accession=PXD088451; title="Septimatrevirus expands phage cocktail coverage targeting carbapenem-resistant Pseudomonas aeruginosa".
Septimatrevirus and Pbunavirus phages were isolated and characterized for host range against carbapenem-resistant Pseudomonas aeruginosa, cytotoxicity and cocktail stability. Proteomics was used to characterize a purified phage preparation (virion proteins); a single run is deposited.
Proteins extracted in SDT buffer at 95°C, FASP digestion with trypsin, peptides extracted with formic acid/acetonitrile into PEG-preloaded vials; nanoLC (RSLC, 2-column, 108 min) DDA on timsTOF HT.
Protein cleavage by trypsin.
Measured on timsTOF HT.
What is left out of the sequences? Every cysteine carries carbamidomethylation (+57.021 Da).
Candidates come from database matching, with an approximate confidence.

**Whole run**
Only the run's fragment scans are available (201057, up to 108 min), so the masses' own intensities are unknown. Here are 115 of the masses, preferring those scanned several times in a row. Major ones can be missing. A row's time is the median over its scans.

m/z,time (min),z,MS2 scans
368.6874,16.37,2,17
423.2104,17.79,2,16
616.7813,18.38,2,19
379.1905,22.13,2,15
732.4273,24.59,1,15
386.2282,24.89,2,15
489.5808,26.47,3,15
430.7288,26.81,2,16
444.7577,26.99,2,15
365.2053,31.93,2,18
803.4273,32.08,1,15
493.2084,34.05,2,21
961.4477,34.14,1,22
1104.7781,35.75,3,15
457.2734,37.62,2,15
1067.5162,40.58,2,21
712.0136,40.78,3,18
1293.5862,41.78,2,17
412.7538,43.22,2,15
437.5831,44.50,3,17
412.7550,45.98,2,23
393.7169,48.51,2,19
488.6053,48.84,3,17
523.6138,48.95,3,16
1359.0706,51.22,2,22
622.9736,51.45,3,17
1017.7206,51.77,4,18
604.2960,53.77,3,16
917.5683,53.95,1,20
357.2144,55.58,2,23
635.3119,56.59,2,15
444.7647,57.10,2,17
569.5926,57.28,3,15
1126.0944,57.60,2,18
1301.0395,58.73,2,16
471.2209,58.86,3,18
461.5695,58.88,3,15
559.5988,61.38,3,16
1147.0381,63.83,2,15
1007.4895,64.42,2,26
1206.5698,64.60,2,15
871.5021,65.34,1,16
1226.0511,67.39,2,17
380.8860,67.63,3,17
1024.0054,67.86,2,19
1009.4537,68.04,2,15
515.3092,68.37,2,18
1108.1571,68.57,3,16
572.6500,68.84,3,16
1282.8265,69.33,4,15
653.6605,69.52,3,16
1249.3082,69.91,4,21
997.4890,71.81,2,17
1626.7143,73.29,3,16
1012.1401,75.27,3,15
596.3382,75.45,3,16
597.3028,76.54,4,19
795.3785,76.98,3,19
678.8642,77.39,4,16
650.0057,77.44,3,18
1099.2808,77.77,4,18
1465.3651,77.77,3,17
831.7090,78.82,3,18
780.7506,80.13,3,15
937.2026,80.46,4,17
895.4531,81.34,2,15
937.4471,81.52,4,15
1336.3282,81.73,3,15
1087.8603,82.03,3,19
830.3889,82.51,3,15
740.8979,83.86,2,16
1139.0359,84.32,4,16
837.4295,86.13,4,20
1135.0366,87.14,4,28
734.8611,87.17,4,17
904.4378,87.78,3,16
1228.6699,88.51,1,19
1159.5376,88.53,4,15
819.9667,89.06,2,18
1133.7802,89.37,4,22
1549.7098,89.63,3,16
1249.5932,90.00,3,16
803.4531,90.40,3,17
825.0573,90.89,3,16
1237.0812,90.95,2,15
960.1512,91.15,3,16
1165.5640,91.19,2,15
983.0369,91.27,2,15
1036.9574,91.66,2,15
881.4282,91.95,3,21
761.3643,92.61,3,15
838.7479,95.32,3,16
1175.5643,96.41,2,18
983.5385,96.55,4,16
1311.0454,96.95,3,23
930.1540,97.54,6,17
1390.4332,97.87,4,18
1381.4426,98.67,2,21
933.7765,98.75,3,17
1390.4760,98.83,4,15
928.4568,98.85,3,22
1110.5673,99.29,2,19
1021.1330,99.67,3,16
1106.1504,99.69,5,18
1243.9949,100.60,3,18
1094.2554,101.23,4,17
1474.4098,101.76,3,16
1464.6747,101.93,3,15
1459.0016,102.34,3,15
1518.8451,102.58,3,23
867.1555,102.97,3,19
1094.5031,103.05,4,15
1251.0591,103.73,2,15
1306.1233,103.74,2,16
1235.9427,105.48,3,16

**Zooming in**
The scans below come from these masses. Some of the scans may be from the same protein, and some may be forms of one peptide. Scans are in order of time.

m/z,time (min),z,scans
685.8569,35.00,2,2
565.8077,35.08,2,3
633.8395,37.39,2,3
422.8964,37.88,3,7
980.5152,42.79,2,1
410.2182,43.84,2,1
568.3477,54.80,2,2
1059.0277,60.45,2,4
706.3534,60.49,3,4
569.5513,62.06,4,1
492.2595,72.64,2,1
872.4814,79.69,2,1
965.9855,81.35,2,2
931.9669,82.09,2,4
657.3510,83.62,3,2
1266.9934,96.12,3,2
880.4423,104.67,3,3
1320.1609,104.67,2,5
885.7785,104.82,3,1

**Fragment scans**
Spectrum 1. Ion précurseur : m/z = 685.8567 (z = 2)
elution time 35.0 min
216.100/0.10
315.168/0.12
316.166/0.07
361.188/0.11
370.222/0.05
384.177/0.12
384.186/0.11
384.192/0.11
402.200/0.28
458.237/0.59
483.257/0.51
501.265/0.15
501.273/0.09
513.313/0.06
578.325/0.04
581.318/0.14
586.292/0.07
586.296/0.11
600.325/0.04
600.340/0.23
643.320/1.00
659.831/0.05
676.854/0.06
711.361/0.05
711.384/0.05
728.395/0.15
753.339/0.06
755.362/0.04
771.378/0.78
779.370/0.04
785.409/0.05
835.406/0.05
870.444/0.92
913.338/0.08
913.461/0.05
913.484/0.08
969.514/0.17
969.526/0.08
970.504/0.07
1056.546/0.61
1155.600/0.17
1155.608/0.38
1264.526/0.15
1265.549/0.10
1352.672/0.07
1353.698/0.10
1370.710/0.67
Annotated peaks: {"361.188": "y3", "458.237": "y4", "586.296": "y5", "643.320": "y6", "771.378": "y7", "870.444": "y8", "969.514": "y9", "1056.546": "y10", "1155.608": "y11", "216.100": "b2", "315.168": "b3", "402.200": "b4", "501.265": "b5", "600.340": "b6", "728.395": "b7", "785.409": "b8", "913.484": "b9", "384.186": "b4-H2O", "483.257": "b5-H2O", "711.361": "b7-NH3", "676.854": "precursor-H2O++", "1370.710": "precursor"}
Best candidate: SQVSVVQGQPGER (very strong)

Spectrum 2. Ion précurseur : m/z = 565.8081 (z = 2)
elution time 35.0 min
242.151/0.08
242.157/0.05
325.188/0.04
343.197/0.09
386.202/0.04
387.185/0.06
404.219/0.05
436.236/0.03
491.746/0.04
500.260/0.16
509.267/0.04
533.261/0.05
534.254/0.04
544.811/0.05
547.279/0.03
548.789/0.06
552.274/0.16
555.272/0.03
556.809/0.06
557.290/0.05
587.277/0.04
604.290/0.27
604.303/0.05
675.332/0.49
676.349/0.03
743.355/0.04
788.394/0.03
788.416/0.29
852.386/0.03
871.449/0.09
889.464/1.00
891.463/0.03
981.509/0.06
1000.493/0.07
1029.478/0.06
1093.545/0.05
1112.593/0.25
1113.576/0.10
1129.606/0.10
Annotated peaks: {"404.219": "y3", "533.261": "y4", "604.290": "y5", "675.332": "y6", "788.416": "y7", "889.464": "y8", "509.267": "y9++", "242.151": "b2", "343.197": "b3", "386.202": "y3-H2O", "387.185": "y3-NH3", "587.277": "y5-NH3", "871.449": "y8-H2O", "436.236": "y8-H2O++", "1000.493": "y9-NH3", "500.260": "y9-H2O++", "325.188": "b3-H2O", "556.809": "precursor-H2O++", "557.290": "precursor-NH3++"}
Best candidate: LQTLAAEQEK (very strong)

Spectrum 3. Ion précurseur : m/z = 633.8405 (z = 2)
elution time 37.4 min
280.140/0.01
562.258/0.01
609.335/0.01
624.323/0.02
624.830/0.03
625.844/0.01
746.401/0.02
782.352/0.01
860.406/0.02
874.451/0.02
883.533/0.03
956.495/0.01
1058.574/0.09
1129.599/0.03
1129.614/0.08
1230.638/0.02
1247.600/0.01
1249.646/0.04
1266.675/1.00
Annotated peaks: {"609.335": "y5", "746.401": "y6", "874.451": "y7", "1058.574": "y9", "1129.614": "y10", "280.140": "b3", "624.830": "precursor-H2O++", "1266.675": "precursor"}
Best candidate: HAALQHSSLFR (very strong)

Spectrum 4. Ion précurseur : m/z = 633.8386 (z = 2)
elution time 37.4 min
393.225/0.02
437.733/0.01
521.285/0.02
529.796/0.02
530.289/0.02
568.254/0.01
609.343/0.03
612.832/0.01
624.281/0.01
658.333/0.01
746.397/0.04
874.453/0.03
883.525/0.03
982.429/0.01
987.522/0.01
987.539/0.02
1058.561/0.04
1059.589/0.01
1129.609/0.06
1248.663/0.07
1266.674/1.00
Same precursor as scan 3 and at about the same time. Shared peaks include scan 3's y5, y6, y7, y9 and y10.
Annotated peaks: {"609.343": "y5", "746.397": "y6", "874.453": "y7", "437.733": "y7++", "987.539": "y8", "1058.561": "y9", "529.796": "y9++", "1129.609": "y10", "393.225": "b4", "521.285": "b5", "658.333": "b6", "1266.674": "precursor"}
Best candidate: HAALQHSSLFR (very strong)

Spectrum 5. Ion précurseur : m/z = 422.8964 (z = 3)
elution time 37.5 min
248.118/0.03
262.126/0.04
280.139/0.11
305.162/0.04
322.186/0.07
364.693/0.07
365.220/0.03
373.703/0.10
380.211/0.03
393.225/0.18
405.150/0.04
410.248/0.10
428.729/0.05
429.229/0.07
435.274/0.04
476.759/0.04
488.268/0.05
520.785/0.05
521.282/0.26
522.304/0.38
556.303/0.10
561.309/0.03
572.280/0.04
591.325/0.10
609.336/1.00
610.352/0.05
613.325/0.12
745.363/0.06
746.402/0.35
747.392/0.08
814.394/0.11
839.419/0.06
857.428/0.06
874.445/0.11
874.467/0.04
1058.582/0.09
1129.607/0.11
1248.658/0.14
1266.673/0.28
Same neutral mass as scan 3, at another charge and at about the same time. Recurring here: that scan's b3, y5, y6, y7, y9 and y10.
Annotated peaks: {"322.186": "y2", "435.274": "y3", "522.304": "y4", "609.336": "y5", "746.402": "y6", "373.703": "y6++", "874.445": "y7", "1058.582": "y9", "1129.607": "y10", "280.139": "b3", "393.225": "b4", "521.282": "b5", "745.363": "b7", "305.162": "y2-NH3", "591.325": "y5-H2O", "364.693": "y6-H2O++", "857.428": "y7-NH3", "428.729": "y7-H2O++", "520.785": "y9-H2O++", "556.303": "y10-H2O++", "262.126": "b3-H2O", "814.394": "b8-H2O", "1266.673": "precursor"}
Best candidate: HAALQHSSLFR (very strong)

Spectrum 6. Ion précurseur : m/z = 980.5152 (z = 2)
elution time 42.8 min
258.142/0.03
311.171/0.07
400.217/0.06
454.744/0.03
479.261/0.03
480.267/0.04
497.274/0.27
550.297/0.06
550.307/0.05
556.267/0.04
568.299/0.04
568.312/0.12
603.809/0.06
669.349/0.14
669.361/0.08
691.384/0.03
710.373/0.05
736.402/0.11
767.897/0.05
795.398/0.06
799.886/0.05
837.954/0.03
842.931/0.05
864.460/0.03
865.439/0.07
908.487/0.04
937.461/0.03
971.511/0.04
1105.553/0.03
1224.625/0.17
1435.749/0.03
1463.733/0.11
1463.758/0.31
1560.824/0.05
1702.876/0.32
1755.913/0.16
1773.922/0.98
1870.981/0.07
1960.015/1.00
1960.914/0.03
Annotated peaks: {"258.142": "y3", "736.402": "y9", "864.460": "y10", "400.217": "b4", "497.274": "b5", "568.312": "b6", "669.361": "b7", "908.487": "b10", "1224.625": "b13", "1463.758": "b16", "1560.824": "b17", "1702.876": "b19", "1773.922": "b20", "1870.981": "b21", "1105.553": "y13-H2O", "311.171": "b3-H2O", "479.261": "b5-H2O", "550.297": "b6-H2O", "603.809": "b13-H2O++", "842.931": "b19-H2O++", "1755.913": "b20-H2O", "971.511": "precursor-H2O++", "1960.015": "precursor"}
Best candidate: KAEAPATPAASTQPAAPAAAPA (very strong)

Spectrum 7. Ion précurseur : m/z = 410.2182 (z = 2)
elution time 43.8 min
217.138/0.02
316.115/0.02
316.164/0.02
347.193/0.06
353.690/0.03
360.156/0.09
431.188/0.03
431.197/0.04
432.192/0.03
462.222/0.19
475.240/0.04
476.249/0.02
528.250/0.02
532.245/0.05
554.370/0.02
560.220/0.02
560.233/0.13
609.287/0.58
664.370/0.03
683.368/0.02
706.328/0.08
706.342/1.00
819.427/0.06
Annotated peaks: {"347.193": "y3", "462.222": "y4", "609.287": "y5", "706.342": "y6", "819.427": "precursor", "316.115": "internal DAE", "360.156": "internal PFD", "560.233": "internal PFDAE"}
Best candidate: LPFDAEK (strong)

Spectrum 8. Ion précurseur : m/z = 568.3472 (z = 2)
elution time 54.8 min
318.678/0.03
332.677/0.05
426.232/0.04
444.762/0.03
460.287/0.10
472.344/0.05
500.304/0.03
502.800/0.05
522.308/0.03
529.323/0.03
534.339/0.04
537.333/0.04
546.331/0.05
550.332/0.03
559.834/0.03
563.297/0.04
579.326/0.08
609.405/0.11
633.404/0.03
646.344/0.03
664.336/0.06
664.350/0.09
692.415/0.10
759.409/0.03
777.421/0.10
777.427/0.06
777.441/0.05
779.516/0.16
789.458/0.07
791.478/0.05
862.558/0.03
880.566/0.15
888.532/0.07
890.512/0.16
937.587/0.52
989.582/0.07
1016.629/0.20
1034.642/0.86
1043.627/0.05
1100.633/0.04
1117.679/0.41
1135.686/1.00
Annotated peaks: {"609.405": "y5", "779.516": "y7", "880.566": "y8", "937.587": "y9", "1034.642": "y10", "664.336": "b7", "332.677": "b7++", "777.427": "b8", "890.512": "b9", "989.582": "b10", "862.558": "y8-H2O", "460.287": "y9-H2O++", "1016.629": "y10-H2O", "759.409": "b8-H2O", "559.834": "precursor-NH3++", "1135.686": "precursor", "563.297": "internal PGTGLH"}
Best candidate: TPGTGLHLLVK (very strong)

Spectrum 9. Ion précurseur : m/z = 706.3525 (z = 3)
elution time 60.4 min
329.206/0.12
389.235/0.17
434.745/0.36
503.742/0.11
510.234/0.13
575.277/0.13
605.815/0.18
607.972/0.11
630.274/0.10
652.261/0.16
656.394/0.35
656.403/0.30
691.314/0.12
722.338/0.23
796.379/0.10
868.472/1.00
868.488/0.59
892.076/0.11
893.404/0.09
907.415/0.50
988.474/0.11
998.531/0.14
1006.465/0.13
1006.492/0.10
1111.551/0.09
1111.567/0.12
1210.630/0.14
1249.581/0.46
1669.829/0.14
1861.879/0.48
Annotated peaks: {"389.235": "y3", "656.394": "y6", "868.472": "y8", "434.745": "y8++", "1111.567": "y10", "1210.630": "y11", "605.815": "y11++", "1861.879": "y17", "722.338": "b7", "907.415": "b9", "1006.492": "b10", "1249.581": "b12", "1669.829": "y15-H2O", "575.277": "b6-H2O", "988.474": "b10-H2O"}
Best candidate: AAISSYEGQVNEPDPAVLEK (strong)

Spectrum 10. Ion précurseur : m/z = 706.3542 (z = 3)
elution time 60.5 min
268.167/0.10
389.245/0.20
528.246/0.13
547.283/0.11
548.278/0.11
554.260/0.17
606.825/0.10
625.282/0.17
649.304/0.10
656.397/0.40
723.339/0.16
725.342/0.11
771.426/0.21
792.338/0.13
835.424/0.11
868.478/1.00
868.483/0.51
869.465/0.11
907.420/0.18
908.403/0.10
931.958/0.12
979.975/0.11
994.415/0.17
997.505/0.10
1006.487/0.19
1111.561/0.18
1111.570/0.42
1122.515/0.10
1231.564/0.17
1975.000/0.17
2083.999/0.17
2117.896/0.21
Same precursor as scan 9 and at about the same time. Recurring here: scan 9's b9, b10, y3, y6, y8 and y10.
Annotated peaks: {"389.245": "y3", "656.397": "y6", "771.426": "y7", "868.478": "y8", "997.505": "y9", "1111.561": "y10", "1975.000": "y18", "907.420": "b9", "1006.487": "b10", "547.283": "y10-H2O++", "1231.564": "b12-H2O", "268.167": "internal PAV"}
Best candidate: AAISSYEGQVNEPDPAVLEK (strong)

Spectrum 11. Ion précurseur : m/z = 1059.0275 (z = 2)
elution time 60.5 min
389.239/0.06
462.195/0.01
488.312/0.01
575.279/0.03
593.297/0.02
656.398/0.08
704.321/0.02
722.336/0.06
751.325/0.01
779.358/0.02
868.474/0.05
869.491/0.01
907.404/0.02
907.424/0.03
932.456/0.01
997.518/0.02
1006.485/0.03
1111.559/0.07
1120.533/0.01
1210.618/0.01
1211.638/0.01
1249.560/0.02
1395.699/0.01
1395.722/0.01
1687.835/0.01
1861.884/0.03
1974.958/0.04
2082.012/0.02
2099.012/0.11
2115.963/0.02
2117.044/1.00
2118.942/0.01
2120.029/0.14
Same neutral mass as scan 10, at another charge and at about the same time. The peaks in common include scan 10's b9, b10, y3, y6, y8, y9, y10 and y18.
Annotated peaks: {"389.239": "y3", "488.312": "y4", "656.398": "y6", "868.474": "y8", "997.518": "y9", "1111.559": "y10", "1210.618": "y11", "1395.722": "y13", "1687.835": "y15", "1861.884": "y17", "1974.958": "y18", "593.297": "b6", "722.336": "b7", "779.358": "b8", "907.424": "b9", "1006.485": "b10", "1120.533": "b11", "1249.560": "b12", "575.279": "b6-H2O", "704.321": "b7-H2O", "2117.044": "precursor"}
Best candidate: AAISSYEGQVNEPDPAVLEK (very strong)

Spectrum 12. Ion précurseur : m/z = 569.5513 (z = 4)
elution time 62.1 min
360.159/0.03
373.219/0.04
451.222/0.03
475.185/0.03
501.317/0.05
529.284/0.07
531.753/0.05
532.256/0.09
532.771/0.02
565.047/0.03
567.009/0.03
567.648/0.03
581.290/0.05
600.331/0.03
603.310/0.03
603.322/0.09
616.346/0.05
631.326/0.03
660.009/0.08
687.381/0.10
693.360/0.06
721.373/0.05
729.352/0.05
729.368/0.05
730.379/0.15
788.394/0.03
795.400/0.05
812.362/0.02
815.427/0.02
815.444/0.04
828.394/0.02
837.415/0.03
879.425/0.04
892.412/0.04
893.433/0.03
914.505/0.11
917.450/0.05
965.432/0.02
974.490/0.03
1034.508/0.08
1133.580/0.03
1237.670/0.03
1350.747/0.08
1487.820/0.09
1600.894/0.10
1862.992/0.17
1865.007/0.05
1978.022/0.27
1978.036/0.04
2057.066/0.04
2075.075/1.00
Annotated peaks: {"373.219": "y3", "501.317": "y4", "616.346": "y5", "687.381": "y6", "815.444": "y7", "914.505": "y8", "1237.670": "y11", "1350.747": "y12", "1487.820": "y13", "1600.894": "y14", "1862.992": "y16", "1978.022": "y17", "660.009": "y17+++", "2075.075": "y18", "721.373": "y19+++", "788.394": "b7", "2057.066": "y18-H2O", "879.425": "b16-NH3++", "565.047": "precursor-H2O++++", "360.159": "internal PDF", "475.185": "internal PDFD"}
Best candidate: LSPDFDLHLSHVVQADKPTR (very strong)

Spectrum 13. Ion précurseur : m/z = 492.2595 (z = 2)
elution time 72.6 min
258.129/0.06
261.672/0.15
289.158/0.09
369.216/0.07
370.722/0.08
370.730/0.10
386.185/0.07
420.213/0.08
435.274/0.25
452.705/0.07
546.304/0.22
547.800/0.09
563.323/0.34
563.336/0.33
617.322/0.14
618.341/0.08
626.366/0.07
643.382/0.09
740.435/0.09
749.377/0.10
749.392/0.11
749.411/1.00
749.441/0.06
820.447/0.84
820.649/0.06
Annotated peaks: {"435.274": "y3", "563.336": "y4", "749.411": "y5", "820.447": "y6", "546.304": "y4-NH3", "386.185": "internal AWQ"}
Best candidate: YAWQLFR (very strong)

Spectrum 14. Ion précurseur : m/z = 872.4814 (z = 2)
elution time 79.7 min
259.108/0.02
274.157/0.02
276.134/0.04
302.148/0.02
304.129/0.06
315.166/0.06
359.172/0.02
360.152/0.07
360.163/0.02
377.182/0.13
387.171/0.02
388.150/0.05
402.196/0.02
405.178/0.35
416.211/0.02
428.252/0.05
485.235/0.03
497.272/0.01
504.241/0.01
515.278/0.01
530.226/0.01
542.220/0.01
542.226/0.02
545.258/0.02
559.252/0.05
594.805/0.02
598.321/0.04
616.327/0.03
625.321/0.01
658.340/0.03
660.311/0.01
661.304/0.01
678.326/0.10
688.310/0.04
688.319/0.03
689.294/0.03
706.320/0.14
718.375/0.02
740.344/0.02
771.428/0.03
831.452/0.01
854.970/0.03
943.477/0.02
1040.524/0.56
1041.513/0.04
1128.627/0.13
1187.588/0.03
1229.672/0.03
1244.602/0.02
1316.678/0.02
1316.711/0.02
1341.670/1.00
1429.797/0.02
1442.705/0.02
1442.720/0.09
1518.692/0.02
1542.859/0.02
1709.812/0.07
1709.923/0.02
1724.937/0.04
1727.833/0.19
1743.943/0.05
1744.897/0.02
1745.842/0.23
Annotated peaks: {"504.241": "y4", "718.375": "y6", "831.452": "y7", "1128.627": "y10", "1229.672": "y11", "1316.711": "y12", "1429.797": "y13", "1542.859": "y14", "315.166": "b3", "428.252": "b4", "515.278": "b5", "616.327": "b6", "497.272": "b5-H2O", "598.321": "b6-H2O", "1743.943": "precursor"}
Best candidate: SNLLSTPSLLTLDNQK (strong)

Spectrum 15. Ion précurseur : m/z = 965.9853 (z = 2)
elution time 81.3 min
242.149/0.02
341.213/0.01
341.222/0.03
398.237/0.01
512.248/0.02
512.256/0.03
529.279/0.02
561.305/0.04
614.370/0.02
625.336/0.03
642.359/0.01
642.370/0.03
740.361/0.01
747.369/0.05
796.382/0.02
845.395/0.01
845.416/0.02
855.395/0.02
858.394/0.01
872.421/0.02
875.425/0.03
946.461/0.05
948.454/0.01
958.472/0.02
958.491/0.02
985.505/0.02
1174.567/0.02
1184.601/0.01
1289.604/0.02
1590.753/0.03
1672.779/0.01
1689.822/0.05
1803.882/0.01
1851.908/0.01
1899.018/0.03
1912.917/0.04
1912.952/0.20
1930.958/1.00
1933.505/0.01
Annotated peaks: {"561.305": "y5", "747.369": "y7", "875.425": "y8", "946.461": "y9", "1174.567": "y11", "1289.604": "y12", "1590.753": "y15", "1689.822": "y16", "845.416": "y16++", "242.149": "b2", "341.222": "b3", "398.237": "b4", "529.279": "b5", "642.359": "b6", "872.421": "b8", "985.505": "b9", "1184.601": "b11", "858.394": "y8-NH3", "1672.779": "y16-NH3", "512.256": "b5-NH3", "625.336": "b6-NH3", "740.361": "b7-NH3", "855.395": "b8-NH3", "614.370": "a6", "1930.958": "precursor"}
Best candidate: QLVGMLDDIAQGEGDLTR (very strong)

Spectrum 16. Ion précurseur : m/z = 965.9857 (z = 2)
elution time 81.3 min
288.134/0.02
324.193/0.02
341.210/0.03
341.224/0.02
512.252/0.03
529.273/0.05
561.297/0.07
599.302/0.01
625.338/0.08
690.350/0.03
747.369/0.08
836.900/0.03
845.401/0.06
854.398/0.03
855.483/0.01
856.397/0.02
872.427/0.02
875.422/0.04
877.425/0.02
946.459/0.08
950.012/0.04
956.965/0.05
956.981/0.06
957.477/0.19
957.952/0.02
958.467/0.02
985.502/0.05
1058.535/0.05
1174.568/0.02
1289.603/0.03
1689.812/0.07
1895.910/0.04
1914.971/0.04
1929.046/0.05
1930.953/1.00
Same precursor as scan 15 and at about the same time. Shared peaks include scan 15's y5, y7, y8, y9, y11, y12, y16 and y16++.
Annotated peaks: {"561.297": "y5", "690.350": "y6", "747.369": "y7", "875.422": "y8", "946.459": "y9", "1174.568": "y11", "1289.603": "y12", "1689.812": "y16", "845.401": "y16++", "341.224": "b3", "529.273": "b5", "872.427": "b8", "985.502": "b9", "836.900": "y16-NH3++", "324.193": "b3-NH3", "512.252": "b5-NH3", "625.338": "b6-NH3", "854.398": "b8-H2O", "956.981": "precursor-H2O++", "957.477": "precursor-NH3++", "1930.953": "precursor"}
Best candidate: QLVGMLDDIAQGEGDLTR (very strong)

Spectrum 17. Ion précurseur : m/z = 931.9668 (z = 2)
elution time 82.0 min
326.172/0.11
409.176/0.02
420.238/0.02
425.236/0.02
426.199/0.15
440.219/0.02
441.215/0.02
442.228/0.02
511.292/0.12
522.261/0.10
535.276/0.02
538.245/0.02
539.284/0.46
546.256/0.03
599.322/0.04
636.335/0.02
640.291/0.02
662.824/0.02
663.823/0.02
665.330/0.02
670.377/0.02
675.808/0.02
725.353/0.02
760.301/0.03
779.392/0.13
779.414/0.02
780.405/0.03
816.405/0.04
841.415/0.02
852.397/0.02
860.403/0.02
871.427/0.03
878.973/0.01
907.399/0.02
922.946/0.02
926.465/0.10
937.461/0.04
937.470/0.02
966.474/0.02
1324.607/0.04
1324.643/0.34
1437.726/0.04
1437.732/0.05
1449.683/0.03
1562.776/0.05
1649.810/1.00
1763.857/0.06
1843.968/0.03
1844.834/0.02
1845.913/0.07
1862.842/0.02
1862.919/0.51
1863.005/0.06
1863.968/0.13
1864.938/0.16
Annotated peaks: {"535.276": "y5", "779.392": "y7", "926.465": "y8", "1324.643": "y12", "662.824": "y12++", "1437.726": "y13", "1649.810": "y15", "1763.857": "y16", "426.199": "b4", "539.284": "b5", "636.335": "b6", "937.461": "b9", "816.405": "y15-H2O++", "409.176": "b4-NH3", "522.261": "b5-NH3", "511.292": "a5", "922.946": "precursor-H2O++", "1862.919": "precursor", "326.172": "internal PDI", "546.256": "internal PDSVF"}
Best candidate: VNPDIPDSVFPFDSVSK (very strong)

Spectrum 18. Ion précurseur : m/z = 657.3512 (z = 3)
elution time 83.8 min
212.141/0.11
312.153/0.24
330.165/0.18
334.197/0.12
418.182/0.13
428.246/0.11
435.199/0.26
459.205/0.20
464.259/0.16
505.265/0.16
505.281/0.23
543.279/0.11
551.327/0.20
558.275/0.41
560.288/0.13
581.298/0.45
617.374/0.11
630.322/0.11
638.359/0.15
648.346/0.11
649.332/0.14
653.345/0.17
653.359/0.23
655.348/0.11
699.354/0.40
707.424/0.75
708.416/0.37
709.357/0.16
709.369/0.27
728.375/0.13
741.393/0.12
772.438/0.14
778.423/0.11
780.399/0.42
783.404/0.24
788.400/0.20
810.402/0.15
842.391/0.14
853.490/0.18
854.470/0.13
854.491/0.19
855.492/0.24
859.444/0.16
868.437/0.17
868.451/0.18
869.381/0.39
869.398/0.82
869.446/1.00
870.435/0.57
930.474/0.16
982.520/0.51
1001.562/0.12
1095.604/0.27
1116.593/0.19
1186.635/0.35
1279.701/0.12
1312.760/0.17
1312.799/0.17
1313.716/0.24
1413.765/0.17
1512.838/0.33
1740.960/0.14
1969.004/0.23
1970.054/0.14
Annotated peaks: -
Best candidate: unknown

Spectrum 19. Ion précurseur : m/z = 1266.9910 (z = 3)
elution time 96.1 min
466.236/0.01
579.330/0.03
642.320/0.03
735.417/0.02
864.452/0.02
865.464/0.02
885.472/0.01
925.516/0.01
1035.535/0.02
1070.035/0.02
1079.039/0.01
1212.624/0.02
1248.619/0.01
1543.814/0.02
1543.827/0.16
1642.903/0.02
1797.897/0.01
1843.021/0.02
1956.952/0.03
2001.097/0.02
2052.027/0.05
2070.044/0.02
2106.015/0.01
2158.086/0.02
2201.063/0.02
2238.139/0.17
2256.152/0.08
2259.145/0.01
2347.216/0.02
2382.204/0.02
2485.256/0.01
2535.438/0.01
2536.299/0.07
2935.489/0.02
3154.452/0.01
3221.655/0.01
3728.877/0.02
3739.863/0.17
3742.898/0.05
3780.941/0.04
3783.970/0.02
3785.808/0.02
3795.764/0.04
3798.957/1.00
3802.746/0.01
Annotated peaks: {"466.236": "y3", "579.330": "y4", "735.417": "y6", "864.452": "y7", "1543.827": "y14", "1642.903": "y15", "865.464": "y16++", "1843.021": "y17", "2001.097": "y19", "2347.216": "y22", "1956.952": "b19", "2070.044": "b20", "1035.535": "b20++", "1079.039": "b21++", "2256.152": "b22", "1212.624": "b24++", "2935.489": "b29", "2052.027": "b20-H2O", "1070.035": "b21-H2O++", "2238.139": "b22-H2O", "3798.957": "precursor"}
Best candidate: DVAILEKDPDSGVLSCVGTLSVPAGQQVVEGVLQYR (strong)

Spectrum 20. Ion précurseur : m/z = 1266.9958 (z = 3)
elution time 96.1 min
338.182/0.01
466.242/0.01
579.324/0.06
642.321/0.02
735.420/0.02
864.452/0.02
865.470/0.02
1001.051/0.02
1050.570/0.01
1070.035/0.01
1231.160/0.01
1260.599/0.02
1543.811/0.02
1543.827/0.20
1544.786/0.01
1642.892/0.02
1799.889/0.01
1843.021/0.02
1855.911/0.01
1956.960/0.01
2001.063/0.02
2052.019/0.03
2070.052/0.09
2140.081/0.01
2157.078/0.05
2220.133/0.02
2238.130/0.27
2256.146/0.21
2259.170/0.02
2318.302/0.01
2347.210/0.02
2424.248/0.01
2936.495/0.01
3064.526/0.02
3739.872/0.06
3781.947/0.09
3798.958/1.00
Same precursor as scan 19 and at about the same time. Shared peaks include scan 19's y6, y7, y14, y15, y16++, y17, y19 and y22.
Annotated peaks: {"338.182": "y2", "466.242": "y3", "579.324": "y4", "735.420": "y6", "864.452": "y7", "1543.827": "y14", "1642.892": "y15", "865.470": "y16++", "1843.021": "y17", "2001.063": "y19", "1001.051": "y19++", "1050.570": "y20++", "2347.210": "y22", "1855.911": "b18", "1956.960": "b19", "2070.052": "b20", "2157.078": "b21", "2256.146": "b22", "2424.248": "b24", "3064.526": "b30", "2052.019": "b20-H2O", "2140.081": "b21-NH3", "1070.035": "b21-H2O++", "2238.130": "b22-H2O", "3798.958": "precursor"}
Best candidate: DVAILEKDPDSGVLSCVGTLSVPAGQQVVEGVLQYR (strong)

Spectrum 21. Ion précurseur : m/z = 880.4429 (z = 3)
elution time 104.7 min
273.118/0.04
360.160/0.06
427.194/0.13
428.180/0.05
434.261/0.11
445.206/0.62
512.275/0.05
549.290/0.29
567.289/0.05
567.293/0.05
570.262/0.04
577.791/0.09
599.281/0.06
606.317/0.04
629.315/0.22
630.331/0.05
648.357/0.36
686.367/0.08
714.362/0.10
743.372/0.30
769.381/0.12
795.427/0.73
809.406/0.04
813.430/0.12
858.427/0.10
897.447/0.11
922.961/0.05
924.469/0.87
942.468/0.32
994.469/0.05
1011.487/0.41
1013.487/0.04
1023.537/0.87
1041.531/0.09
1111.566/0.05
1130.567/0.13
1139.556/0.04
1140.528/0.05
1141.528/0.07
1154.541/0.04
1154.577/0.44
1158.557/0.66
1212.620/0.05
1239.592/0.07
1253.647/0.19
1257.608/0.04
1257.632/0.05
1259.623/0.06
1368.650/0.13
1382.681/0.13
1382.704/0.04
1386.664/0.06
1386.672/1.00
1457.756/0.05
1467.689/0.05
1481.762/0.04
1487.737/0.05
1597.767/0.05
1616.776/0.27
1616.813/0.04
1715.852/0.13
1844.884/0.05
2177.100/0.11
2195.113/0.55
Annotated peaks: {"434.261": "y4", "549.290": "y5", "648.357": "y6", "795.427": "y7", "924.469": "y8", "1023.537": "y9", "512.275": "y9++", "1154.577": "y10", "577.791": "y10++", "1253.647": "y11", "1382.681": "y12", "1481.762": "y13", "2195.113": "y20", "445.206": "b5", "599.281": "b7", "769.381": "b9", "897.447": "b10", "1011.487": "b11", "1158.557": "b12", "1257.632": "b13", "1386.664": "b14", "1616.776": "b16", "1715.852": "b17", "1844.884": "b18", "2177.100": "y20-H2O", "427.194": "b5-H2O", "428.180": "b5-NH3", "994.469": "b11-NH3", "1141.528": "b12-NH3", "1368.650": "b14-H2O", "1130.567": "a12", "273.118": "internal SGQ", "360.160": "internal EVM", "567.289": "internal PGGLQN"}
Best candidate: ATSGQPGGLQNFVEVMVEFVDTSVK (very strong)

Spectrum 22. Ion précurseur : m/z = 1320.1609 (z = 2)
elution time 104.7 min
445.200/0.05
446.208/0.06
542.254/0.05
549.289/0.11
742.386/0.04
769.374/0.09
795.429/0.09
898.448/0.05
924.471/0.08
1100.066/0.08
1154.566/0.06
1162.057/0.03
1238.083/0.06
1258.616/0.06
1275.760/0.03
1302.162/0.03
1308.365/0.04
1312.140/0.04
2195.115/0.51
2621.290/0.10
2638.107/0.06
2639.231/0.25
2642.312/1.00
The same neutral mass as scan 21, in a different charge state and at about the same time. Shared peaks include that scan's b5, b9, y5, y7, y8, y10 and y20.
Annotated peaks: {"549.289": "y5", "795.429": "y7", "924.471": "y8", "1154.566": "y10", "2195.115": "y20", "445.200": "b5", "542.254": "b6", "769.374": "b9"}
Best candidate: ATSGQPGGLQNFVEVMVEFVDTSVK (strong)

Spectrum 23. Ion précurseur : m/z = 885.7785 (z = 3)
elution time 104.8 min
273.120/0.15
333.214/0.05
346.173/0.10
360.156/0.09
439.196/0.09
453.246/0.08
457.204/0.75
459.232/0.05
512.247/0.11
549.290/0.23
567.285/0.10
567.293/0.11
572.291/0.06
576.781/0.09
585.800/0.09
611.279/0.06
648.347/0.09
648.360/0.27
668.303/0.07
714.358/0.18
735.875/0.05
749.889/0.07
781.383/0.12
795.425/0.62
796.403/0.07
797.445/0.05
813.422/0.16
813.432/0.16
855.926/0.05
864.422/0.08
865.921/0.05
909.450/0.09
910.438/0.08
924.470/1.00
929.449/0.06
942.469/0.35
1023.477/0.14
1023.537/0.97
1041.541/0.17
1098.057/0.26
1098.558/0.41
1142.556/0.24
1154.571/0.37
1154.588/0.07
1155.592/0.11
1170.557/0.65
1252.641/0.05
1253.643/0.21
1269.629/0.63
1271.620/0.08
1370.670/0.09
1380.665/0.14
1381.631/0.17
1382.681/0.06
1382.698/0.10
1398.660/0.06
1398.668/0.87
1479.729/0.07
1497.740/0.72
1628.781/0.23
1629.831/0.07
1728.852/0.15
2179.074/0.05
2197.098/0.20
Relative to scan 22, this peptide measures about 16.01 Da heavier. Recurring here: that scan's y5, y7 and y8. Shifted by that mass: scan 22's y10 to 1170.557.
Annotated peaks: {"333.214": "y3", "549.290": "y5", "648.360": "y6", "795.425": "y7", "924.470": "y8", "1023.537": "y9", "1170.557": "y10", "585.800": "y10++", "1269.629": "y11", "1398.668": "y12", "1497.740": "y13", "576.781": "y10-H2O++", "1380.665": "y12-H2O", "1381.631": "y12-NH3", "1479.729": "y13-H2O", "273.120": "internal SGQ", "453.246": "internal PGGLQ", "567.285": "internal PGGLQN"}
Best candidate: ATSGQPGGLQNFVEVM[+15.9949]VEFVDTSVK (strong)

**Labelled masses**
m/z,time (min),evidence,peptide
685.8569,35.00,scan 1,SQVSVVQGQPGER
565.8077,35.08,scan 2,LQTLAAEQEK
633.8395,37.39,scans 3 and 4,HAALQHSSLFR
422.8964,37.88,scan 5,HAALQHSSLFR
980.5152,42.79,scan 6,KAEAPATPAASTQPAAPAAAPA
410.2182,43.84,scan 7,LPFDAEK
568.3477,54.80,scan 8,TPGTGLHLLVK
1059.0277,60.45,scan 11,AAISSYEGQVNEPDPAVLEK
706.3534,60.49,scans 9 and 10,AAISSYEGQVNEPDPAVLEK
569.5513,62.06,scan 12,LSPDFDLHLSHVVQADKPTR
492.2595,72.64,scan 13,YAWQLFR
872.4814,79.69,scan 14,SNLLSTPSLLTLDNQK
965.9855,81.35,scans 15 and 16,QLVGMLDDIAQGEGDLTR
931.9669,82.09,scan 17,VNPDIPDSVFPFDSVSK
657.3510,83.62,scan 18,not assigned
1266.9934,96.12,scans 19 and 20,DVAILEKDPDSGVLSCVGTLSVPAGQQVVEGVLQYR
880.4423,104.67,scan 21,ATSGQPGGLQNFVEVMVEFVDTSVK
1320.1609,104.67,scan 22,ATSGQPGGLQNFVEVMVEFVDTSVK
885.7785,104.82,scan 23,ATSGQPGGLQNFVEVM[+15.9949]VEFVDTSVK